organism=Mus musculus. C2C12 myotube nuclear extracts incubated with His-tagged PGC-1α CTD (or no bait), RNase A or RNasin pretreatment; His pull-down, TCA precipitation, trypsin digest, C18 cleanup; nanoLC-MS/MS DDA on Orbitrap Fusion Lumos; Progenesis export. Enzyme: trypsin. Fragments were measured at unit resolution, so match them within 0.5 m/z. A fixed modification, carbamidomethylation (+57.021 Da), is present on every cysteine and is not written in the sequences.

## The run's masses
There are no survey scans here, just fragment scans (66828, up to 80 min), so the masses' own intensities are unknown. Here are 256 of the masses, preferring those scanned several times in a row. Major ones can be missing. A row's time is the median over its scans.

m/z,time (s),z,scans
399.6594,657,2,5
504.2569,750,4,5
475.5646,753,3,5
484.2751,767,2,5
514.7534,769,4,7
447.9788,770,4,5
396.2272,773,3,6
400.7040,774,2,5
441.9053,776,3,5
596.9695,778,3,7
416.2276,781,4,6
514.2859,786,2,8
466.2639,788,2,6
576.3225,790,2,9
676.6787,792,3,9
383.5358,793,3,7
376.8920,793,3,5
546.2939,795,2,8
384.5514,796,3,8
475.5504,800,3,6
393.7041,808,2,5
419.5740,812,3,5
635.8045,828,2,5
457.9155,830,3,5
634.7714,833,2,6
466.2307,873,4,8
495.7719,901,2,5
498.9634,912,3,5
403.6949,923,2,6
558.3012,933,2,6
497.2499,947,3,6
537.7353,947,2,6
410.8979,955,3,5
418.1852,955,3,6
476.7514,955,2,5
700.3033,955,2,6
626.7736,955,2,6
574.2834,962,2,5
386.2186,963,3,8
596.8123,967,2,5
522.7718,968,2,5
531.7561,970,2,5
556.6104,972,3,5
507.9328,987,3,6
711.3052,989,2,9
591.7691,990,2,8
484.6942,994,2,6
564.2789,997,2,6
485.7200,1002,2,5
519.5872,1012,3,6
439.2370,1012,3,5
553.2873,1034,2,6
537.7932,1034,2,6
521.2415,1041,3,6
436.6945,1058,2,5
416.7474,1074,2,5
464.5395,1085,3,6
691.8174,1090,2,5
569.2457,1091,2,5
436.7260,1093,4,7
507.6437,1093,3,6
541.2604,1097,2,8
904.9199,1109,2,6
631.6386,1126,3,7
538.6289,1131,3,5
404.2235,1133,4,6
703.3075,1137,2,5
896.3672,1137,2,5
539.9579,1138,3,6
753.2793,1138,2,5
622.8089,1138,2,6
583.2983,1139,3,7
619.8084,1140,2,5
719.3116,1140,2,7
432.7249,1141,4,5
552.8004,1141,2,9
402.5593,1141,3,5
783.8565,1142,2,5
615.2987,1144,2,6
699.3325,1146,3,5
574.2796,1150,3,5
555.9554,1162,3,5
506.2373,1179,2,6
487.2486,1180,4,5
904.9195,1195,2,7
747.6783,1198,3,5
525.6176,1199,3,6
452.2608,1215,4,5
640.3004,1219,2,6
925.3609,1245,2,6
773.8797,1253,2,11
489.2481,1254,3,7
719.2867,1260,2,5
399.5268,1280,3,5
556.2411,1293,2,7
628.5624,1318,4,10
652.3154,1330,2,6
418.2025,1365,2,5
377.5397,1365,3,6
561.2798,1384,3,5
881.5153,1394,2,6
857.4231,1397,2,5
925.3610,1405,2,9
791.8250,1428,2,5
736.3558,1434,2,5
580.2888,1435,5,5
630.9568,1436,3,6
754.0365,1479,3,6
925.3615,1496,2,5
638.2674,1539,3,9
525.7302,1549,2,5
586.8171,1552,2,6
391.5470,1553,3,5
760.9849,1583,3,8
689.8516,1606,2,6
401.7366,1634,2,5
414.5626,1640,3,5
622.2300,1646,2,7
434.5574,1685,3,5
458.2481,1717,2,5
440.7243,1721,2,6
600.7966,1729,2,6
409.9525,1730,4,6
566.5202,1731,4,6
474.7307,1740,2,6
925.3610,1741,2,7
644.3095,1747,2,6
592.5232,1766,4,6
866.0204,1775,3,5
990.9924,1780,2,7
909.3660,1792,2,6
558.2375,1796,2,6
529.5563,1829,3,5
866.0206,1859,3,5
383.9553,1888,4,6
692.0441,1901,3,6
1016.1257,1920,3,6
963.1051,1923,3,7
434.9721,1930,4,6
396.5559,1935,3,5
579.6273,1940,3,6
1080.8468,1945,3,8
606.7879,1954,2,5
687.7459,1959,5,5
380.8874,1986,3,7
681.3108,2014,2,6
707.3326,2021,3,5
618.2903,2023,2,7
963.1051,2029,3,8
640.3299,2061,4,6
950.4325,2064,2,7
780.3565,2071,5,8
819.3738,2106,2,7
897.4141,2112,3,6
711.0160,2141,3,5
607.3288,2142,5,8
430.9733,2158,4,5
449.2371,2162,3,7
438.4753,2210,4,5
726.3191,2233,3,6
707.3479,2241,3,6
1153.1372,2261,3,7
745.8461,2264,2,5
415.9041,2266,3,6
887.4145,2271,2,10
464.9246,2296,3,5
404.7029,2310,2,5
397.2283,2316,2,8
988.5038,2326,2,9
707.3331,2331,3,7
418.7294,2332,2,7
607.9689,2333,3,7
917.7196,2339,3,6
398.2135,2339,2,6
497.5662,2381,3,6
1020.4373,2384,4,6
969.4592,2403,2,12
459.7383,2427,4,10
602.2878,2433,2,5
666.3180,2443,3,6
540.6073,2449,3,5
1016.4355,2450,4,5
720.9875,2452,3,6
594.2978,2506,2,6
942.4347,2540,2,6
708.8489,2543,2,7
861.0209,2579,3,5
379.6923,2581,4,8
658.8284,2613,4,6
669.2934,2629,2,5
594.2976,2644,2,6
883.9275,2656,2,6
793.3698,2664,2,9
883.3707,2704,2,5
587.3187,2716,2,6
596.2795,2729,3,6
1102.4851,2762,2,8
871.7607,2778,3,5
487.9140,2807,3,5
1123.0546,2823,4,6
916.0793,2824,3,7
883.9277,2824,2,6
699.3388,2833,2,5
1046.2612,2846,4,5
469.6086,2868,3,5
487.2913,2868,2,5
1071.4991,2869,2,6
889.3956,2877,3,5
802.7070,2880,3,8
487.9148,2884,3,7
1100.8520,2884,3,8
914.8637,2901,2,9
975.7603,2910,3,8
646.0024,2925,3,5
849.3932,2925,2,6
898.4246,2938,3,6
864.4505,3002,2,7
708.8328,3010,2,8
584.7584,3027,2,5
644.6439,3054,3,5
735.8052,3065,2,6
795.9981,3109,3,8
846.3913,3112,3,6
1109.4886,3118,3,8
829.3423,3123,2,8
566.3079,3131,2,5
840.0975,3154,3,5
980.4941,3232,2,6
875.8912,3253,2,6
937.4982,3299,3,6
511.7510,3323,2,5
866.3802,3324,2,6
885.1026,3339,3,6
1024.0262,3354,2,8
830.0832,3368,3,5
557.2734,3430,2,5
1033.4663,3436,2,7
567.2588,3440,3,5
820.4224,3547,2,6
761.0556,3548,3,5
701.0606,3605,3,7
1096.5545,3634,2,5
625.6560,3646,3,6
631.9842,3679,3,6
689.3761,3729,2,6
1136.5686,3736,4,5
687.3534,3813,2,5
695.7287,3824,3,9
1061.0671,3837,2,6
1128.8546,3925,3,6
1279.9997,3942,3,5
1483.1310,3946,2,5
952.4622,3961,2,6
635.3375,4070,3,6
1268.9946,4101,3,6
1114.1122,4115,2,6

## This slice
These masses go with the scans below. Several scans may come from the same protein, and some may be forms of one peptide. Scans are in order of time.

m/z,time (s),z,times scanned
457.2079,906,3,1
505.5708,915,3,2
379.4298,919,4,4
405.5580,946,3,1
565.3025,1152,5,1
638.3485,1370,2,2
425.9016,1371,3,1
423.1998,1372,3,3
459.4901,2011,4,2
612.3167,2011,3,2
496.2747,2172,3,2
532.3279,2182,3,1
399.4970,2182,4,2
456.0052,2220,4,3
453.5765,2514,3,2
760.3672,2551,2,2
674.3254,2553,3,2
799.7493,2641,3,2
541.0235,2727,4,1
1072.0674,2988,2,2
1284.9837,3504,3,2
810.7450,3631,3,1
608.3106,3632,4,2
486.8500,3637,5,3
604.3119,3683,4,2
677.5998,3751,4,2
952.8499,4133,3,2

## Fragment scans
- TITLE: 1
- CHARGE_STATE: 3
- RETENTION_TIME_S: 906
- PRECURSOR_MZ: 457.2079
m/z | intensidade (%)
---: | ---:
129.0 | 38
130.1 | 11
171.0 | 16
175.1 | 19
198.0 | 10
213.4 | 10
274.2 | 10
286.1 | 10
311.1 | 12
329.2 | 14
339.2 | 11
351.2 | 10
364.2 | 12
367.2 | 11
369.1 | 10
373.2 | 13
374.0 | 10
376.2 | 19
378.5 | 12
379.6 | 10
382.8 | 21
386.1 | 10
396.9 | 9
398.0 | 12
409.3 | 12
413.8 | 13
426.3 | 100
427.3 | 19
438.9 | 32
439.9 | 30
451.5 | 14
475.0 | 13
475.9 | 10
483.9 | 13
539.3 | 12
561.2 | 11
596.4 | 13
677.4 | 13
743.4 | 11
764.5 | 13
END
Suggested sequence: QSSTDSSGGHPGPR 99%
Peak assignments: y1 = 175.1, b3-17 = 286.1, y3 = 329.2, y7^2 = 339.2, y8^2 = 382.8, y4-17 = 409.3, y4 or y9^2 = 426.3, prec-18^3 = 451.5, y10^2 = 483.9, y7 = 677.4, y8 = 764.5

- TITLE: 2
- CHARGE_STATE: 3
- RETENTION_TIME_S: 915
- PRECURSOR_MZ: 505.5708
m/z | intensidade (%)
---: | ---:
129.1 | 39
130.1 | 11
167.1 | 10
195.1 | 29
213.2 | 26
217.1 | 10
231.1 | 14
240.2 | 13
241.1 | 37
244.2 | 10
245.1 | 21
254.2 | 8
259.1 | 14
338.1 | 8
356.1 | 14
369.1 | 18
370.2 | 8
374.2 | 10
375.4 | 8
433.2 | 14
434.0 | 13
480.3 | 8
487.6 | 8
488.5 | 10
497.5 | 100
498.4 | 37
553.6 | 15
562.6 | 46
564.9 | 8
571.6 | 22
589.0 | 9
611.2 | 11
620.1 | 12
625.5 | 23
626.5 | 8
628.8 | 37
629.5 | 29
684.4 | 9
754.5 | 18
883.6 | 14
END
Suggested sequence: EEDEEEEKPRPK 99%
Peak assignments: y1-18 = 129.1, a2 = 231.1, b2-18 = 241.1, y2 = 244.2, b2 = 259.1, b3-18 = 356.1, b3 = 374.2, y4-17 = 480.3, y4 = 497.5, y4+i = 498.4, y9-18^2 = 562.6, y9^2 = 571.6, y10-18^2 = 620.1, y5 = 625.5, y5+i = 626.5, y10^2 = 628.8, y6 = 754.5, y7 = 883.6

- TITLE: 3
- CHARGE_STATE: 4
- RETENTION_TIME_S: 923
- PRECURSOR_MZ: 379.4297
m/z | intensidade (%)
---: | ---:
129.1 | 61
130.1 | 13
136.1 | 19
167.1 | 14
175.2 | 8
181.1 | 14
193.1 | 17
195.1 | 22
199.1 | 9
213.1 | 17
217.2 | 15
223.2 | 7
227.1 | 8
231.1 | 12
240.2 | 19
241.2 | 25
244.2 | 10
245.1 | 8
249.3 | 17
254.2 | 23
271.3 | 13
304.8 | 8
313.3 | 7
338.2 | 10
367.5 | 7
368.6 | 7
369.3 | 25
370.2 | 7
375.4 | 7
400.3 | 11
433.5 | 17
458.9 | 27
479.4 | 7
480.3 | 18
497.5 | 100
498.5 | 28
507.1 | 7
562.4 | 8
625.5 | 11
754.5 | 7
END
Same neutral mass as scan 2, at another charge and at about the same time. Recurring here: scan 2's y2, y4, y5 and y6.
Suggested sequence: EEDEEEEKPRPK 99%
Peak assignments: y1-18 = 129.1, y2-17 = 227.1, a2 = 231.1, b2-18 = 241.2, y2 = 244.2, y4^2 = 249.3, y5^2 = 313.3, y3 = 400.3, y7-18^2 = 433.5, y4-18 = 479.4, y4-17 = 480.3, y4 = 497.5, y4+i = 498.5, y8^2 = 507.1, y9-18^2 = 562.4, y5 = 625.5, y6 = 754.5

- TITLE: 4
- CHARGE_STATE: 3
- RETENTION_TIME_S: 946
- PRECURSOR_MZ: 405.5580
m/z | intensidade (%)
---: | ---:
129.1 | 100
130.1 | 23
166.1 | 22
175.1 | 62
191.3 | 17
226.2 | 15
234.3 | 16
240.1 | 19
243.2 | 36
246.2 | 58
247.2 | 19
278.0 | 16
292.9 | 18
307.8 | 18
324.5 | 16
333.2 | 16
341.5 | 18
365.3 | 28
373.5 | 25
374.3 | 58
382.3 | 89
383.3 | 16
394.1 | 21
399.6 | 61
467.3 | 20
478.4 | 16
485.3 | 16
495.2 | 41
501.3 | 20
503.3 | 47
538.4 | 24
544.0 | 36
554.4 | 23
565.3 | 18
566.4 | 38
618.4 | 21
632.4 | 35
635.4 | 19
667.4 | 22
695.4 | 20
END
Suggested sequence: QNRLAEEKAR 99%
Peak assignments: y1 = 175.1, b2 = 243.2, y2 = 246.2, y5-18^2 = 307.8, y3 = 374.3, prec-18^3 = 399.6, b8^2 or y4-18 = 485.3, y4 = 503.3, y9^2 = 544.0, y5 = 632.4

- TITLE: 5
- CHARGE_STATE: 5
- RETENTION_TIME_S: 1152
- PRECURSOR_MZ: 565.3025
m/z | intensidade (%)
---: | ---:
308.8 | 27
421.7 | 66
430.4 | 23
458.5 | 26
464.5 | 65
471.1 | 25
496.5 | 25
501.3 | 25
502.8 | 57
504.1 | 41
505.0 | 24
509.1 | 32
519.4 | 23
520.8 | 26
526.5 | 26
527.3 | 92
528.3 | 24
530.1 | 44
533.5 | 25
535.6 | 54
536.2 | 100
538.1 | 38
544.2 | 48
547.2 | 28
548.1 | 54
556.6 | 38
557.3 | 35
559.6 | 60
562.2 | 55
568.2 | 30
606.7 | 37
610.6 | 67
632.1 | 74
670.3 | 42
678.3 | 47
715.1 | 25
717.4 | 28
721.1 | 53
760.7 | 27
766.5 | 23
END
Suggested sequence: no reliable match

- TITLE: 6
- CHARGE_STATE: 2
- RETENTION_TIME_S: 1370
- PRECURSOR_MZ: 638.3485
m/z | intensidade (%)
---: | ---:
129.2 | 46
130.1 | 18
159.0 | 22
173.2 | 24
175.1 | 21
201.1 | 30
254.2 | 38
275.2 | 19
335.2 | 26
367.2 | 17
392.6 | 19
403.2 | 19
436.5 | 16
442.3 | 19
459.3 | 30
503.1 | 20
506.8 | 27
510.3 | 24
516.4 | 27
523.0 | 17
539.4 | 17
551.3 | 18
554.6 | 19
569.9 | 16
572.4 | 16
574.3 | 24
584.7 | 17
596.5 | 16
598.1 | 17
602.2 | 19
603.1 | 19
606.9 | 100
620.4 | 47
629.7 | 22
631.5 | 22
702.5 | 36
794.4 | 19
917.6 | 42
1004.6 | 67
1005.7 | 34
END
Suggested sequence: ASLSSQADLQKK 99%
Peak assignments: y1-18 = 129.2, b2 = 159.0, b3-18 = 254.2, y2 = 275.2, y3 = 403.2, y8^2 = 459.3, y9^2 = 503.1, y4 = 516.4, b6 = 574.3, y11^2 = 603.1, prec-18^2 = 629.7, y5 = 631.5, y6 = 702.5, y8 = 917.6, y9 = 1004.6, y9+i = 1005.7

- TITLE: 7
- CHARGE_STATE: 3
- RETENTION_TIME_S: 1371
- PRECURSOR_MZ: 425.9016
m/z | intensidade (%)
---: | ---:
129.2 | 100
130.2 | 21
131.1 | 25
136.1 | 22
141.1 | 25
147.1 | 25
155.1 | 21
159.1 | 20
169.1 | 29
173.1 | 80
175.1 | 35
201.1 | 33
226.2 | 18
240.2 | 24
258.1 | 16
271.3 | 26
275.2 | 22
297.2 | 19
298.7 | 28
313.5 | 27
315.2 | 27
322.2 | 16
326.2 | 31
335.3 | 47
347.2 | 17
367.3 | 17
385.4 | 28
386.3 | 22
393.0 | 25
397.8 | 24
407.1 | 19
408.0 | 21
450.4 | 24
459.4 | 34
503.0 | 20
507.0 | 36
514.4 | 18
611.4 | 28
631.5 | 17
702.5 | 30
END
Same neutral mass as scan 6, in a different charge state and at about the same time. The peaks in common include that scan's b2, y2, y5, y6, y8^2 and y9^2.
Suggested sequence: ASLSSQADLQKK 99%
Peak assignments: y1-18 = 129.2, a2 = 131.1, b2-18 = 141.1, y1 = 147.1, b2 = 159.1, y2 = 275.2, y3-18 = 385.4, y8^2 = 459.4, y9^2 = 503.0, y5 = 631.5, y6 = 702.5

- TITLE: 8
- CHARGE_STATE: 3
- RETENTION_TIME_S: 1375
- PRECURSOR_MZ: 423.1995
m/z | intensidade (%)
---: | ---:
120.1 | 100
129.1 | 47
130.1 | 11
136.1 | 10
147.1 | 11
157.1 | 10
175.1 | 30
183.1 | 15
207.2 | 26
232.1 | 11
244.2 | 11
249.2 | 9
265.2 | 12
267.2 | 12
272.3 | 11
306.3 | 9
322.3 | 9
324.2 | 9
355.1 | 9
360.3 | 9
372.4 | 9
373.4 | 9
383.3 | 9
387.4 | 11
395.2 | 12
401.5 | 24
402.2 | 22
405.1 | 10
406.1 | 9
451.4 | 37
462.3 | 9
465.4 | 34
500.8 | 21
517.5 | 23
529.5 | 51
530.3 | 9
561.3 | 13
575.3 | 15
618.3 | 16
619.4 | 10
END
Suggested sequence: none found

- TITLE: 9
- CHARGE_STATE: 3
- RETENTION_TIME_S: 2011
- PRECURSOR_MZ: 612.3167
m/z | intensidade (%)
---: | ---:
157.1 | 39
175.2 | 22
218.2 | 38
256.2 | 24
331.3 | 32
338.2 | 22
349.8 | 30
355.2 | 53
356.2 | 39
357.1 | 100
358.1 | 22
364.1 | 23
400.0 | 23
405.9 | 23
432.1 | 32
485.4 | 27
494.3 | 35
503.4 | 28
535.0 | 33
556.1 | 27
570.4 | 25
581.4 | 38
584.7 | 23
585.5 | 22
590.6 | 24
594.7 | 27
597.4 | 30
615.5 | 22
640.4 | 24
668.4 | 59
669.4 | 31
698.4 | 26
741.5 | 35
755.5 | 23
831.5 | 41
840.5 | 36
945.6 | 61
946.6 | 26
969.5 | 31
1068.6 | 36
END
Suggested sequence: KKALSSM[Oxidation]GANYSSYLAK 99%
Peak assignments: y2 = 218.2, y3 = 331.3, y4 = 494.3, y5 = 581.4, b11^2 = 584.7, b6-18 = 597.4, b6 = 615.5, y6 = 668.4, y6+i = 669.4, y7 = 831.5, y8 = 945.6, y8+i = 946.6

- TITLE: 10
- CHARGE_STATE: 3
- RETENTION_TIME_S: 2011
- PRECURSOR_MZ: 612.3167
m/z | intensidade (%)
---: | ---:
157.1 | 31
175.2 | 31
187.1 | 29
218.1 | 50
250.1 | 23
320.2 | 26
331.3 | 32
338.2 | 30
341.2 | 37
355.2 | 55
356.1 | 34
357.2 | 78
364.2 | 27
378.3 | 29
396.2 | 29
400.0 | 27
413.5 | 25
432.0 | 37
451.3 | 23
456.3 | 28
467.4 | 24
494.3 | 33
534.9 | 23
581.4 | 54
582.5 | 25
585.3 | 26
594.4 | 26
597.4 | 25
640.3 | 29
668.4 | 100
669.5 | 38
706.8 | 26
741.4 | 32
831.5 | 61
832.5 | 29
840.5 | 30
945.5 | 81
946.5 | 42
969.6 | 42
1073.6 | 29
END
Same precursor as scan 9 and at about the same time. Recurring here: that scan's y2, y3, y4, y5, y6, y7 and y8.
Suggested sequence: KKALSSM[Oxidation]GANYSSYLAK 99%
Peak assignments: y2 = 218.1, y3 = 331.3, y4 = 494.3, y5 = 581.4, y5+i = 582.5, b6-18 = 597.4, y6 = 668.4, y6+i = 669.5, y7 = 831.5, y7+i = 832.5, y8 = 945.5, y8+i = 946.5, y10 = 1073.6

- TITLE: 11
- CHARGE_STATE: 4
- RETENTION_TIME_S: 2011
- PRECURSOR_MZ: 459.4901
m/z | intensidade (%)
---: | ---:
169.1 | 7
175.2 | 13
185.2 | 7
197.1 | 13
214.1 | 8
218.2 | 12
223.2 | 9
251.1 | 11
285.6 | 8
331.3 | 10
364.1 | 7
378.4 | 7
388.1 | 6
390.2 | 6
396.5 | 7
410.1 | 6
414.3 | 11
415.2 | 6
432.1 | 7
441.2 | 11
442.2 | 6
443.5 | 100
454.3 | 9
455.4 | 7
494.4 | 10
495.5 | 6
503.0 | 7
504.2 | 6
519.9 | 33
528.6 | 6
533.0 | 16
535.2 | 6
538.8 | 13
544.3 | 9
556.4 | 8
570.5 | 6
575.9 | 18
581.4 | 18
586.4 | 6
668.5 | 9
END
Same neutral mass as scan 9, at another charge and at about the same time. Recurring here: that scan's y2, y3, y4, y5 and y6.
Suggested sequence: KKALSSM[Oxidation]GANYSSYLAK 99%
Peak assignments: y2 = 218.2, y3 = 331.3, y4 = 494.4, y5 = 581.4, y6 = 668.5

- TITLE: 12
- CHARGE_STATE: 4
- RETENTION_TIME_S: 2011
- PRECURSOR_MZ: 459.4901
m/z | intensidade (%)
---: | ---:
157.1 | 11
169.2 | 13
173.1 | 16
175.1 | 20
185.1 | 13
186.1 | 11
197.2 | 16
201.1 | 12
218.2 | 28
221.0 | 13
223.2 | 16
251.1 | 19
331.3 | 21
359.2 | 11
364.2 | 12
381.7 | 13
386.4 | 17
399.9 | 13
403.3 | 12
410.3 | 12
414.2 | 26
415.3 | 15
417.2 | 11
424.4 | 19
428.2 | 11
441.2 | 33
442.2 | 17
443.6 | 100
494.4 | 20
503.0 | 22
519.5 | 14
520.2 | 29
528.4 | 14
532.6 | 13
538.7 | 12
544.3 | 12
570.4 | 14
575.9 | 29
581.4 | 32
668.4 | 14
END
Same precursor as scan 11 and at about the same time. The peaks in common include scan 11's y2, y3, y4, y5 and y6.
Suggested sequence: KKALSSM[Oxidation]GANYSSYLAK 99%
Peak assignments: y2 = 218.2, y3 = 331.3, b8^2 = 410.3, b4-17 = 424.4, y4 = 494.4, b10^2 = 503.0, b5 = 528.4, y5 = 581.4, y6 = 668.4

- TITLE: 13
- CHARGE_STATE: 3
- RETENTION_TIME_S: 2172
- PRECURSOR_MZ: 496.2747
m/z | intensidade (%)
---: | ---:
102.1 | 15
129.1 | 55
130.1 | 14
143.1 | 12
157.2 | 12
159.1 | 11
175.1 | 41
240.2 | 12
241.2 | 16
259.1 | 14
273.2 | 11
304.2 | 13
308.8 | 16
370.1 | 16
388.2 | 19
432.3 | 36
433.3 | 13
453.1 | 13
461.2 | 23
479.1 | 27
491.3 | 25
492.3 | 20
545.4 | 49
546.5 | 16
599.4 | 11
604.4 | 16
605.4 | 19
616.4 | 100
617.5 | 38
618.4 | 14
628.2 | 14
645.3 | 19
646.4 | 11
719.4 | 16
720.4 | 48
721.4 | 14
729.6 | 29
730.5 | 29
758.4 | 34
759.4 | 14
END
Suggested sequence: KEEEELIALKER 99%
Peak assignments: y1-18 = 157.2, y1 = 175.1, b2-18 = 240.2, b2-17 = 241.2, y4^2 = 273.2, y2 = 304.2, y5^2 = 308.8, y3 = 432.3, y3+i = 433.3, y4 = 545.4, y4+i = 546.5, y5-17 = 599.4, y5 = 616.4, y5+i = 617.5, b5-17 = 628.2, b5 = 645.3, y6 = 729.6, b6 = 758.4, b6+i = 759.4

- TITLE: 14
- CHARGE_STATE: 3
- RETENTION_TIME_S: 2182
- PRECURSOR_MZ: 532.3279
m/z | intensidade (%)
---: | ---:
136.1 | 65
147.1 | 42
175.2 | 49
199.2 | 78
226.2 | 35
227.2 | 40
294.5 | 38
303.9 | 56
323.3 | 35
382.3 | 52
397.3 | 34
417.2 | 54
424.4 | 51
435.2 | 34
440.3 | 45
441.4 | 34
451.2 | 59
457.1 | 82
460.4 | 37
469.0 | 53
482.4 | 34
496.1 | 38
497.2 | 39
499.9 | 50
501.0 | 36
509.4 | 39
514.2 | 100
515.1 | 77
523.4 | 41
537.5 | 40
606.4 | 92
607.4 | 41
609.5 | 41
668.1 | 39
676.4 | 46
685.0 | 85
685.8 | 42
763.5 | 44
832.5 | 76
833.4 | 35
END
Suggested sequence: LLPPTKIPEPPKHK 90%
Peak assignments: y1 = 147.1, a2 = 199.2, b2 = 227.2, b7^2 = 382.3, y7^2 = 417.2, y4 = 509.4, y9^2 = 537.5, y5 = 606.4, y5+i = 607.4, y12^2 = 685.0, b7 = 763.5, y7 = 832.5, y7+i = 833.4

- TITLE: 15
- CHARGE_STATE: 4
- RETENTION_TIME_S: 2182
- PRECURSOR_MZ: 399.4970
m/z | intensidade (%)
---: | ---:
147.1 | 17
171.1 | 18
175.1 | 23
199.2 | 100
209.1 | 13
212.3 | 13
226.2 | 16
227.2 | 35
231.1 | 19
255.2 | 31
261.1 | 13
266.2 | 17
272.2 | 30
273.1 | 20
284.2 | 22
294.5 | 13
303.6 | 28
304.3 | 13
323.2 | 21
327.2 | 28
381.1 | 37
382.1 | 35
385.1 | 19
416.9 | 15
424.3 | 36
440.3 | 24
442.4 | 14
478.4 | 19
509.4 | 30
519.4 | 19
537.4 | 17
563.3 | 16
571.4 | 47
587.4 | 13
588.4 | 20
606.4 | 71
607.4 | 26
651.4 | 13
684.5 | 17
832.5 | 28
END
The same neutral mass as scan 14, in a different charge state and at about the same time. Recurring here: scan 14's b2, y1, y4, y5, y7, y7^2 and y9^2.
Suggested sequence: LLPPTKIPEPPKHK 99%
Peak assignments: y1 = 147.1, a2 = 199.2, b2-18 = 209.1, b2 = 227.2, y4^2 = 255.2, y2-18 = 266.2, y2 = 284.2, y7^2 = 416.9, y4 = 509.4, y9^2 = 537.4, y5 = 606.4, y5+i = 607.4, y7 = 832.5

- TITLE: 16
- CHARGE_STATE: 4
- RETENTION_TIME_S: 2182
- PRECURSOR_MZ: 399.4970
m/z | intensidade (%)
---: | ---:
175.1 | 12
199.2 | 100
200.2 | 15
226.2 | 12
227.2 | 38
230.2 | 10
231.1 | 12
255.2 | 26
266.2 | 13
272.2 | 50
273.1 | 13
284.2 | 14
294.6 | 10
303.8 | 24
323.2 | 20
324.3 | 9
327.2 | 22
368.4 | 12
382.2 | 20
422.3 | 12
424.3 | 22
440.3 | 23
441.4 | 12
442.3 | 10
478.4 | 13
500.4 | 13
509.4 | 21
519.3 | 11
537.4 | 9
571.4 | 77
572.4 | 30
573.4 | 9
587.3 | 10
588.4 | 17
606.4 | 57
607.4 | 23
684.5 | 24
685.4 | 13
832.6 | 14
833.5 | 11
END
The same precursor as scan 15 and at about the same time. The peaks in common include scan 15's b2, y2, y4, y4^2, y5, y7 and y9^2.
Suggested sequence: LLPPTKIPEPPKHK 99%
Peak assignments: a2 = 199.2, b2 = 227.2, y4^2 = 255.2, y2-18 = 266.2, y2 = 284.2, y5^2 = 303.8, y6^2 = 368.4, b7^2 = 382.2, y4 = 509.4, y9^2 = 537.4, y5 = 606.4, y5+i = 607.4, y7 = 832.6

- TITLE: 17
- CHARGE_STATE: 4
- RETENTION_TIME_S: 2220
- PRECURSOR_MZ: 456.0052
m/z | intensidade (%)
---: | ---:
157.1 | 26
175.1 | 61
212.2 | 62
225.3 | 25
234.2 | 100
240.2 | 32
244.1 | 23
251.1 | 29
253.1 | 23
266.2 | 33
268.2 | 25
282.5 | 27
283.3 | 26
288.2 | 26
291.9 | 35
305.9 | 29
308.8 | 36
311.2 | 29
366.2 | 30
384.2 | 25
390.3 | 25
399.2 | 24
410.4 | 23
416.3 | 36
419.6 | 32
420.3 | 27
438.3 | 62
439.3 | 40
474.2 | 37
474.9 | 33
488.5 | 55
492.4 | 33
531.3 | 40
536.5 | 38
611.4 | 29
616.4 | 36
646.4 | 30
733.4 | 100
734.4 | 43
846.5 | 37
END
Suggested sequence: RKPLN[Deamidated]IDHLSDDKLR 90%
Peak assignments: y1-18 = 157.1, y1 = 175.1, y4^2 = 266.2, b2-17 = 268.2, y2 = 288.2, b5^2 = 305.9, y3 = 416.3, b7^2 = 419.6, b8^2 = 488.5, y8^2 = 492.4, y4 = 531.3, y5 = 646.4, y6 = 733.4, y6+i = 734.4, y7 = 846.5

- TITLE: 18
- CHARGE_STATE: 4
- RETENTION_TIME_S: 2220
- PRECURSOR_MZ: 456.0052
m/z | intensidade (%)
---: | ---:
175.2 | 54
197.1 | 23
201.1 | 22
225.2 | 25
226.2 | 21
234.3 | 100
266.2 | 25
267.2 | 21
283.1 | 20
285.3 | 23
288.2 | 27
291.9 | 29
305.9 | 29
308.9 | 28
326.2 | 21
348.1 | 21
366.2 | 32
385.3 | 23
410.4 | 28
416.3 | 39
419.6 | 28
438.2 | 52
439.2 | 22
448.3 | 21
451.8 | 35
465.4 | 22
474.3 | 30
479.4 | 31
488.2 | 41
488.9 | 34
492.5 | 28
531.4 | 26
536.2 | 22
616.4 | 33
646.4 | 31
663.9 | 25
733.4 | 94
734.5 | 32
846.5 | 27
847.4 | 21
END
Same precursor as scan 17 and at about the same time. The peaks in common include scan 17's y2, y3, y4, y4^2, y5, y6, y7 and y8^2.
Suggested sequence: RKPLN[Deamidated]IDHLSDDKLR 95%
Peak assignments: y1 = 175.2, y4^2 = 266.2, y7^3 = 283.1, b2 = 285.3, y2 = 288.2, b5^2 = 305.9, b8^3 = 326.2, y3 = 416.3, b7^2 = 419.6, prec-18^4 = 451.8, b8-18^2 = 479.4, b8^2 = 488.2, y8^2 = 492.5, y4 = 531.4, y5 = 646.4, y11^2 = 663.9, y6 = 733.4, y6+i = 734.5, y7 = 846.5

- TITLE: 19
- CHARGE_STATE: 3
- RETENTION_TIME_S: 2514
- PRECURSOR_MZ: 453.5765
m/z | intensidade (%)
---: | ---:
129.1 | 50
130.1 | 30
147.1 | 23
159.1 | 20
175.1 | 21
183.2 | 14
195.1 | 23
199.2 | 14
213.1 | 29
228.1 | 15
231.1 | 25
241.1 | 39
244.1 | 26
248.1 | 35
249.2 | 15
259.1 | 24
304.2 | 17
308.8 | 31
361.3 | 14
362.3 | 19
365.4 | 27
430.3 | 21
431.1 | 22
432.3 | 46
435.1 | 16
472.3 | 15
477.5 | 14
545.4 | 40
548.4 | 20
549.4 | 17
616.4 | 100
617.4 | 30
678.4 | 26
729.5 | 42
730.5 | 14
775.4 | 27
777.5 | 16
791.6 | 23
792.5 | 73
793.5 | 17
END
Against scan 13, this peptide measures about 128.09 Da lighter. Shared peaks include that scan's y1, y2, y3, y4, y5, y5^2 and y6.
Suggested sequence: EEEELIALKER 99%
Peak assignments: y1 = 175.1, a2 = 231.1, b2-18 = 241.1, y6^3 = 244.1, b2 = 259.1, y2 = 304.2, y5^2 = 308.8, y6^2 = 365.4, y3 = 432.3, y8-18^2 = 477.5, y4 = 545.4, y5 = 616.4, y5+i = 617.4, y6 = 729.5, y6+i = 730.5

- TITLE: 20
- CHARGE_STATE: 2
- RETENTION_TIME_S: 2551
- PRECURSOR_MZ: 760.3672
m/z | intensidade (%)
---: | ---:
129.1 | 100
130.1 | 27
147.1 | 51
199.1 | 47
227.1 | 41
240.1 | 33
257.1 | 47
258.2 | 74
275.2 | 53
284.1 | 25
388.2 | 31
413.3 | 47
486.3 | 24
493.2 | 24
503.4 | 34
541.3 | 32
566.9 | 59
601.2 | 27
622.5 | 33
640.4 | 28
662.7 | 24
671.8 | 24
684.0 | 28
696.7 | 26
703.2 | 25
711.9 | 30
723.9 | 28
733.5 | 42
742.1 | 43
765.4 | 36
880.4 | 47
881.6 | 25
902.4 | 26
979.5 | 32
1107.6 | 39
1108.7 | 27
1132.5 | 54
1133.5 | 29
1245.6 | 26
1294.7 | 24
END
Suggested sequence: PEGEKVDFDDIQK 99%
Peak assignments: y1-18 = 129.1, y1 = 147.1, a2 = 199.1, b2 = 227.1, y2-18 = 257.1, y2-17 = 258.2, y2 = 275.2, b3 = 284.1, y3 = 388.2, b4 = 413.3, y4-17 = 486.3, y4 = 503.4, b5 = 541.3, b10^2 = 566.9, b6 = 640.4, y12^2 = 711.9, y6 = 765.4, y7 = 880.4, y7+i = 881.6, b8 = 902.4, y8 = 979.5, y9 = 1107.6, y9+i = 1108.7, b10 = 1132.5, b10+i = 1133.5, b11 = 1245.6

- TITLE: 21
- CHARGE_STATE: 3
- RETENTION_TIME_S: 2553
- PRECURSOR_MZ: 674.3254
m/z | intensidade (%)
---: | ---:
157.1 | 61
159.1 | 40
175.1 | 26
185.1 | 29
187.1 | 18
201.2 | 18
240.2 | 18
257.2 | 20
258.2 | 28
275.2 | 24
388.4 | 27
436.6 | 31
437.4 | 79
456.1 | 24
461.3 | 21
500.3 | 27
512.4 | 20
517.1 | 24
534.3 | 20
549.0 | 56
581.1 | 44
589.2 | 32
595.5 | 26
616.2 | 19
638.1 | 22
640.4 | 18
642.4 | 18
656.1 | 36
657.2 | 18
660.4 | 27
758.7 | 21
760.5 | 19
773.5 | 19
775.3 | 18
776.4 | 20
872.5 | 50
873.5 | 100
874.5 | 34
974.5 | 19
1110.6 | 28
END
Suggested sequence: ALSSM[Oxidation]GANYSSYLAKADQK 99%
Peak assignments: a2 = 157.1, b2 = 185.1, y2-18 = 257.2, y2-17 = 258.2, y2 = 275.2, b9^2 = 456.1, y4 = 461.3, y9^2 = 512.4, b11-18^2 = 534.3, y5 = 589.2, y6-18 = 642.4, y6 = 660.4, y14^2 = 758.7, y7 = 773.5, y10 = 1110.6

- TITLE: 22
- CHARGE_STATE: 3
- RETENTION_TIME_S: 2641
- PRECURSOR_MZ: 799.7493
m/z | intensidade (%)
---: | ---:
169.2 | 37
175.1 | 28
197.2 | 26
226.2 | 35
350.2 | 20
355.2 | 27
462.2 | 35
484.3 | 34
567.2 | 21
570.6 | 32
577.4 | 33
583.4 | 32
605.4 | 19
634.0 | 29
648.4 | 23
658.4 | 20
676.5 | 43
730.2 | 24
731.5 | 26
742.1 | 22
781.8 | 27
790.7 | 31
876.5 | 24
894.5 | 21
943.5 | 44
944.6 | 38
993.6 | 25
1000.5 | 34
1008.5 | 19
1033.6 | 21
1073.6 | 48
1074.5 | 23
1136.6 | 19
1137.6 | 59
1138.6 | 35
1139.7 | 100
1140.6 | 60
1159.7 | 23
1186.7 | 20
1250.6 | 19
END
Suggested sequence: VKEGYVPQEEVPVYENKYVK 90%
Peak assignments: y9^2 = 570.6, b5 = 577.4, a6 = 648.4, b6-18 = 658.4, b6 = 676.5, y7 = 943.5, y9 = 1139.7, y9+i = 1140.6, b10 = 1159.7

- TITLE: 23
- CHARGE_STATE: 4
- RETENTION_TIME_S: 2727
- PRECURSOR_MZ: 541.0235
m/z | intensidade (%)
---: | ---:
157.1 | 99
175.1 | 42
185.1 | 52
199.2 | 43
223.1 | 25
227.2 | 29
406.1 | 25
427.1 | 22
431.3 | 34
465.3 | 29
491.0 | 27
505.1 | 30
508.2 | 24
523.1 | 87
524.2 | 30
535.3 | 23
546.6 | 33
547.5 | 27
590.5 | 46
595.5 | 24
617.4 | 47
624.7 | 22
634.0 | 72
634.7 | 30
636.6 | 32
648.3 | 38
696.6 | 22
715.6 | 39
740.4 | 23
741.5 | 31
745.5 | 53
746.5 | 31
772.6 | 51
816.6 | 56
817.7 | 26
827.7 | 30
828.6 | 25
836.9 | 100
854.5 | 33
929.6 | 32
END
Suggested sequence: ALSSMGANYSSYLAKADQKR 99%
Peak assignments: y1-18 or a2 = 157.1, y1 = 175.1, b2 = 185.1, y3 = 431.3, y8^2 = 465.3, b11^2 = 535.3, y10^2 = 590.5, y5 = 617.4, y11^2 = 634.0, y12^2 = 715.6, y6 = 745.5, y6+i = 746.5, y13^2 = 772.6, y7 = 816.6, y7+i = 817.7, y15^2 = 836.9, y8 = 929.6

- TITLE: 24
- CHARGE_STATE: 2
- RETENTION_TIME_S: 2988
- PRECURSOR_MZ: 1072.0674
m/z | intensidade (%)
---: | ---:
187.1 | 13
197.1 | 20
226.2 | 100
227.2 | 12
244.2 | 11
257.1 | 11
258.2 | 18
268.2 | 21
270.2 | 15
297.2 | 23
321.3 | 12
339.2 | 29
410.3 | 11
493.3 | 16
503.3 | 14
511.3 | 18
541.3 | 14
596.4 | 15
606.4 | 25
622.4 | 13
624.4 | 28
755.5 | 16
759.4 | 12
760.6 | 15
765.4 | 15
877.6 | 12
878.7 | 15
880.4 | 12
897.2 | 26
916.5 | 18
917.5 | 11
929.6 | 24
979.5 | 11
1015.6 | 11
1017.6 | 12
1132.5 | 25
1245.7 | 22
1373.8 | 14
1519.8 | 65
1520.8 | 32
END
Compared with scan 20, the neutral mass is about 623.40 Da heavier. Recurring here: scan 20's y4, y6, y7 and y8. Moved by the same mass, divided by the ion's charge: scan 20's b10^2 to 878.7 (b16^2 here).
Suggested sequence: LTAPKIPEGEKVDFDDIQK 99%
Peak assignments: a2 = 187.1, b2-18 = 197.1, y2-18 = 257.1, a3 or y2-17 = 258.2, b3-18 = 268.2, b5-18 = 493.3, y4 = 503.3, b5 = 511.3, a6 = 596.4, b6-18 = 606.4, b6 = 624.4, y13^2 = 760.6, y6 = 765.4, b16^2 = 878.7, y7 = 880.4, y16^2 = 929.6, y8 = 979.5, y18^2 = 1015.6, b12-18 = 1245.7, y13 = 1519.8, y13+i = 1520.8

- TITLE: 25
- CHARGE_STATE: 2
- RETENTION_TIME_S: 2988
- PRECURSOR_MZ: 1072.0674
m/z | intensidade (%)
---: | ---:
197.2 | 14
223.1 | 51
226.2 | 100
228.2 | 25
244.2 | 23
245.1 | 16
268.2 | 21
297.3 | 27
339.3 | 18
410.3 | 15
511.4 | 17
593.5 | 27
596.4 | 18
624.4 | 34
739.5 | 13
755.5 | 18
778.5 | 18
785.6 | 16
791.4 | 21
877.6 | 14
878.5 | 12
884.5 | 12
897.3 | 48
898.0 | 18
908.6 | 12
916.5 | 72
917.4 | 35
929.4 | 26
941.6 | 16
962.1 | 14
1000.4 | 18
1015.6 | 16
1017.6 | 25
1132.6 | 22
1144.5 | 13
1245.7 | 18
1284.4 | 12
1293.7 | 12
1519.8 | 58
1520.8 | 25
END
Same precursor as scan 24 and at about the same time. Recurring here: that scan's b5, b6, y13 and y18^2.
Suggested sequence: LTAPKIPEGEKVDFDDIQK 90%
Peak assignments: b2-18 = 197.2, b3-18 = 268.2, b5 = 511.4, a6 = 596.4, b6 = 624.4, y18^2 = 1015.6, b12-18 = 1245.7, y11 = 1293.7, y13 = 1519.8, y13+i = 1520.8

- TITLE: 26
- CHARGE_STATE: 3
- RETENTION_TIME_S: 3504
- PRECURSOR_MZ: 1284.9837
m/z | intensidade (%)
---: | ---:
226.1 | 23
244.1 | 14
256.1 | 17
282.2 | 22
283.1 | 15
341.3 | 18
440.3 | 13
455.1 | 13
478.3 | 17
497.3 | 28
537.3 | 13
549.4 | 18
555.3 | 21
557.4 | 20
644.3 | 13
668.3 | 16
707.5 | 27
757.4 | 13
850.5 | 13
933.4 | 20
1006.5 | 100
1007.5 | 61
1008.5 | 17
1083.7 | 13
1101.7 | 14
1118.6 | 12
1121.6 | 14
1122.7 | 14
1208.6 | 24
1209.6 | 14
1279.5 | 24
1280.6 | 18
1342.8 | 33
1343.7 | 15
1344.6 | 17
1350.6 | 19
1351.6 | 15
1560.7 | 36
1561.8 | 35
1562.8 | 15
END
Suggested sequence: TLDKVSLGDTAQIPSALQGPQATPLAASDPSDSAATTEK 90%
Peak assignments: b4-18 = 440.3, y9^2 = 455.1, y4 = 478.3, y5 = 549.4, b5 = 557.4, b6 = 644.3, y7 = 707.5, b7 = 757.4, y10 = 1006.5, y10+i = 1007.5, b11-18 = 1083.7, b11 = 1101.7, y11 = 1121.6, y12 = 1208.6, y12+i = 1209.6, y13 = 1279.5, y13+i = 1280.6, b13 = 1342.8, b13+i = 1343.7, y14 = 1350.6, y14+i = 1351.6, y16 = 1560.7, y16+i = 1561.8

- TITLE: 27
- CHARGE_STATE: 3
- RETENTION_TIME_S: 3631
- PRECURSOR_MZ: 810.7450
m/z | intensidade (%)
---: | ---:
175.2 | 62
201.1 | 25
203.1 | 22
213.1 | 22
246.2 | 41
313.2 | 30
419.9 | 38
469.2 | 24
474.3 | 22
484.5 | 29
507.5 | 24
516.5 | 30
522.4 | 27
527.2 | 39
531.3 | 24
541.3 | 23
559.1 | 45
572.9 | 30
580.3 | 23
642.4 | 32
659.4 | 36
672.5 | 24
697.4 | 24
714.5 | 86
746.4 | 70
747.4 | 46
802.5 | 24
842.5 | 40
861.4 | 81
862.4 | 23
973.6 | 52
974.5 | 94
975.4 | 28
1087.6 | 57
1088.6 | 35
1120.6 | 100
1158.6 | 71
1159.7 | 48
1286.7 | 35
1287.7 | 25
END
Suggested sequence: RQNKDLM[Oxidation]ELQALIDSHFEAR 99%
Peak assignments: y1 = 175.2, y2 = 246.2, b8-18^2 = 507.5, b8^2 = 516.5, y4 = 522.4, b9^2 = 572.9, y10^2 = 580.3, b5 = 642.4, y5 = 659.4, b11^2 = 672.5, y6 = 746.4, y7 = 861.4, y7+i = 862.4, y8 = 974.5, y8+i = 975.4, y9 = 1087.6, y9+i = 1088.6, y10 = 1158.6, y10+i = 1159.7, y11 = 1286.7, y11+i = 1287.7

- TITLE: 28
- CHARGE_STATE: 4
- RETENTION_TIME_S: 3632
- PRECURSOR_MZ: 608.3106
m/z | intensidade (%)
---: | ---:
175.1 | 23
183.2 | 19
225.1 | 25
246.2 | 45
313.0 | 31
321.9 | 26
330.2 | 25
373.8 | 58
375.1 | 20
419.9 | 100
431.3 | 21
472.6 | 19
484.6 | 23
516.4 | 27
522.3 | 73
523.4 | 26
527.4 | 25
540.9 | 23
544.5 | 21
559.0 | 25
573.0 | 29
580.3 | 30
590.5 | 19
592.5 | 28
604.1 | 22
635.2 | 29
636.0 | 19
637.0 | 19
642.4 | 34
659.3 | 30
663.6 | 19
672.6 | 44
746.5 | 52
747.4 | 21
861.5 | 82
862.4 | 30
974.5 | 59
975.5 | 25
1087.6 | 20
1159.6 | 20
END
The same neutral mass as scan 27, at another charge and at about the same time. Recurring here: scan 27's y1, y2, y4, y5, y6, y7, y8 and y9.
Suggested sequence: RQNKDLM[Oxidation]ELQALIDSHFEAR 99%
Peak assignments: y1 = 175.1, y2 = 246.2, b5^2 = 321.9, y5^2 = 330.2, y6^2 = 373.8, y7^2 = 431.3, b8^2 = 516.4, y4 = 522.3, y4+i = 523.4, b4 = 527.4, y9^2 = 544.5, b9^2 = 573.0, prec-18^4 = 604.1, b10^2 = 637.0, b5 = 642.4, y5 = 659.3, b11-18^2 = 663.6, b11^2 = 672.6, y6 = 746.5, y6+i = 747.4, y7 = 861.5, y7+i = 862.4, y8 = 974.5, y8+i = 975.5, y9 = 1087.6

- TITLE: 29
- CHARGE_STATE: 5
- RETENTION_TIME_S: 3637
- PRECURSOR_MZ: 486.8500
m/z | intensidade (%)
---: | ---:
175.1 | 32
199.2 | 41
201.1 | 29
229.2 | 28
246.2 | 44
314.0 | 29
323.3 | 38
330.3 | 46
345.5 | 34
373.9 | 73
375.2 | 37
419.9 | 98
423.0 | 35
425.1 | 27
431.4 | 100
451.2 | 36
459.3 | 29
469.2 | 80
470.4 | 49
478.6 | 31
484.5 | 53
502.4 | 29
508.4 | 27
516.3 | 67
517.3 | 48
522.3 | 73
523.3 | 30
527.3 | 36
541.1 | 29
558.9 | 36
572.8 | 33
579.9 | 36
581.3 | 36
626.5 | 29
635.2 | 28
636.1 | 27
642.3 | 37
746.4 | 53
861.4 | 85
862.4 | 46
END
Same neutral mass as scan 28, at another charge and at about the same time. Shared peaks include that scan's b5, b8^2, y1, y2, y4, y6, y7 and y7^2.
Suggested sequence: RQNKDLM[Oxidation]ELQALIDSHFEAR 99%
Peak assignments: y1 = 175.1, y2-17 = 229.2, y2 = 246.2, y3 = 375.2, b10^3 = 425.1, y7^2 = 431.4, b8^2 = 516.3, y4 = 522.3, y4+i = 523.3, b4 = 527.3, y10^2 = 579.9, b5 = 642.3, y6 = 746.4, y7 = 861.4, y7+i = 862.4

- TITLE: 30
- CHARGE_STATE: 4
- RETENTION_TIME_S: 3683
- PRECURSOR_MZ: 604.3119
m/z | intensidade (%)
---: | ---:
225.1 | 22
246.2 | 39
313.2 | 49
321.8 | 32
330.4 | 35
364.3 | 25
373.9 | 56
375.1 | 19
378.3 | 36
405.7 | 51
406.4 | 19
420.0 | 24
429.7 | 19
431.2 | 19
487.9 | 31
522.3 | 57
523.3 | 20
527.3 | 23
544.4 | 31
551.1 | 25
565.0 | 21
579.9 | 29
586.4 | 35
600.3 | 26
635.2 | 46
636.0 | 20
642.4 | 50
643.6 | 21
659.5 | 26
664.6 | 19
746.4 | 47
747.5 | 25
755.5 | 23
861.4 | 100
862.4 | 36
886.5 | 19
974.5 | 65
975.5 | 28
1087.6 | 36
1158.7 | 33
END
Compared with scan 27, this peptide measures about 15.99 Da lighter. Shared peaks include that scan's y4, y5, y6, y7, y8, y9, y10 and y10^2. Shifted by that mass, divided by the ion's charge: scan 27's b9^2 to 565.0, b11^2 to 664.6.
Suggested sequence: RQNKDLMELQALIDSHFEAR 99%
Peak assignments: y2 = 246.2, b5^2 = 321.8, y5^2 = 330.4, y6^2 = 373.9, b6^2 = 378.3, b10^3 = 420.0, y11^3 = 429.7, y7^2 = 431.2, y8^2 = 487.9, y4 = 522.3, y4+i = 523.3, b4 = 527.3, y9^2 = 544.4, b9^2 = 565.0, y10^2 = 579.9, b5 = 642.4, y5 = 659.5, b11^2 = 664.6, y6 = 746.4, y6+i = 747.5, b6 = 755.5, y7 = 861.4, y7+i = 862.4, b7 = 886.5, y8 = 974.5, y8+i = 975.5, y9 = 1087.6, y10 = 1158.7

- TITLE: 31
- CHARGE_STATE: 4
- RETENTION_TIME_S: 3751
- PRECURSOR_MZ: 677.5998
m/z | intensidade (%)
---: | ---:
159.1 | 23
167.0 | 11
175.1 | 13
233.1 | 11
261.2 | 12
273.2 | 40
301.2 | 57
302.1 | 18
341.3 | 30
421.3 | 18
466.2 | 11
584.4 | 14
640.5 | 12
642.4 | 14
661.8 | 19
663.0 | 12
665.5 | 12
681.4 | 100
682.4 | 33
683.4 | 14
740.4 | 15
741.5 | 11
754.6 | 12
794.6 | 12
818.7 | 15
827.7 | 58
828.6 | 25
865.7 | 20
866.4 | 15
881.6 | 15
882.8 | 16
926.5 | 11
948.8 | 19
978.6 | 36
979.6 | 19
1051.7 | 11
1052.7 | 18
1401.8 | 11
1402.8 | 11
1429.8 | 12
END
Suggested sequence: HYPTPSGWQPPRDPLPSLPYFVR 99%
Peak assignments: imm. W = 159.1, y1 = 175.1, a2 = 273.2, b2 = 301.2, y5^2 = 341.3, y3 = 421.3, y4 = 584.4, y5 = 681.4, y5+i = 682.4, b7 = 740.4, y6 = 794.6, y14-18^2 = 818.7, y14^2 = 827.7, b15^2 = 865.7, y7 = 881.6, b8 = 926.5, y8 = 978.6, y8+i = 979.6

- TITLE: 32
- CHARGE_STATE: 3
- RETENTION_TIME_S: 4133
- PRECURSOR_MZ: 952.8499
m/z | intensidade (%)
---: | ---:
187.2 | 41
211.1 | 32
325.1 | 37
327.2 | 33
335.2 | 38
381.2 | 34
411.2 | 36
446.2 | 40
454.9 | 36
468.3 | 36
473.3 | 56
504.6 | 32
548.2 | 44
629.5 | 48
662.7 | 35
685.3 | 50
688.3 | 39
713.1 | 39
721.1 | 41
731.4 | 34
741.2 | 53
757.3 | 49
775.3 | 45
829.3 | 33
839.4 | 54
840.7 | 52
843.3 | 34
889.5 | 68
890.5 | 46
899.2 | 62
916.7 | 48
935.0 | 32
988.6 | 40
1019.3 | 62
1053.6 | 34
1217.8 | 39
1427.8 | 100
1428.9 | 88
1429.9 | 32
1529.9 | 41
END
Suggested sequence: DVEEFLSPLLGKTPITQVNEVTGTLR 90%
Peak assignments: a2 = 187.2, y4 = 446.2, b4 = 473.3, y7 = 775.3, y15^2 = 829.3, y8 = 889.5, y8+i = 890.5, b17^2 = 935.0, y9 = 988.6, y19^2 = 1019.3, y11 = 1217.8, y13 = 1427.8, y13+i = 1428.9

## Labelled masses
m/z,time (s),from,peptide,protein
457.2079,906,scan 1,QSSTDSSGGHPGPR,Wwtr1
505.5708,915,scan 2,EEDEEEEKPRPK,Tnnt3
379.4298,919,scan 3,EEDEEEEKPRPK,Tnnt3
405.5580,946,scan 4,QNRLAEEKAR,Tnnt3
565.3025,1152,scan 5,unassigned,-
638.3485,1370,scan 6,ASLSSQADLQKK,Cobl
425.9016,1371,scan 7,ASLSSQADLQKK,Cobl
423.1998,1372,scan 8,unassigned,-
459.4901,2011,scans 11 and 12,KKALSSM[Oxidation]GANYSSYLAK,Tnnt3
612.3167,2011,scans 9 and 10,KKALSSM[Oxidation]GANYSSYLAK,Tnnt3
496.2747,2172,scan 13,KEEEELIALKER,Tnnt3
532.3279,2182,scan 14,LLPPTKIPEPPKHK,Mrpl49
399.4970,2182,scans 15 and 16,LLPPTKIPEPPKHK,Mrpl49
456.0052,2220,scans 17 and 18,RKPLN[Deamidated]IDHLSDDKLR,Tnnt3
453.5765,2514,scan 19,EEEELIALKER,Tnnt3
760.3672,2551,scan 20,PEGEKVDFDDIQK,Tnnt3
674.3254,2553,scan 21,ALSSM[Oxidation]GANYSSYLAKADQK,Tnnt3
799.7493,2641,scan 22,VKEGYVPQEEVPVYENKYVK,Pym1
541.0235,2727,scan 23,ALSSMGANYSSYLAKADQKR,Tnnt3
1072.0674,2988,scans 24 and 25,LTAPKIPEGEKVDFDDIQK,Tnnt3
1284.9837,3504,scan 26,TLDKVSLGDTAQIPSALQGPQATPLAASDPSDSAATTEK,Pym1
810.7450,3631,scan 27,RQNKDLM[Oxidation]ELQALIDSHFEAR,Tnnt3
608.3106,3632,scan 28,RQNKDLM[Oxidation]ELQALIDSHFEAR,Tnnt3
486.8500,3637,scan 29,RQNKDLM[Oxidation]ELQALIDSHFEAR,Tnnt3
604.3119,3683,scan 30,RQNKDLMELQALIDSHFEAR,Tnnt3
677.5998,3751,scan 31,HYPTPSGWQPPRDPLPSLPYFVR,Mrpl49
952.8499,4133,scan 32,DVEEFLSPLLGKTPITQVNEVTGTLR,Mrpl49

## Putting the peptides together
- Scans 2, 3, 4, 9, 10, 11, 12, 13, 17, 18, 19, 20, 21, 23, 24, 25, 27, 28, 29 and 30: 11 peptides of Troponin T, fast skeletal muscle (Tnnt3, Q9QZ47). These scans cover residues 45-75, 77-96, 98-109, 132-141, 158-179 and 197-211 of its 272 residues.
- Scans 14, 15, 16, 31 and 32: 3 peptides of Large ribosomal subunit protein mL49 (Mrpl49, Q9CQ40). These scans cover residues 51-87 and 123-148 of its 166 residues.
- Scans 22 and 26: 2 peptides of Partner of Y14 and mago (Pym1, Q8CHP5). These scans cover residues 32-51 and 111-149 of its 203 residues.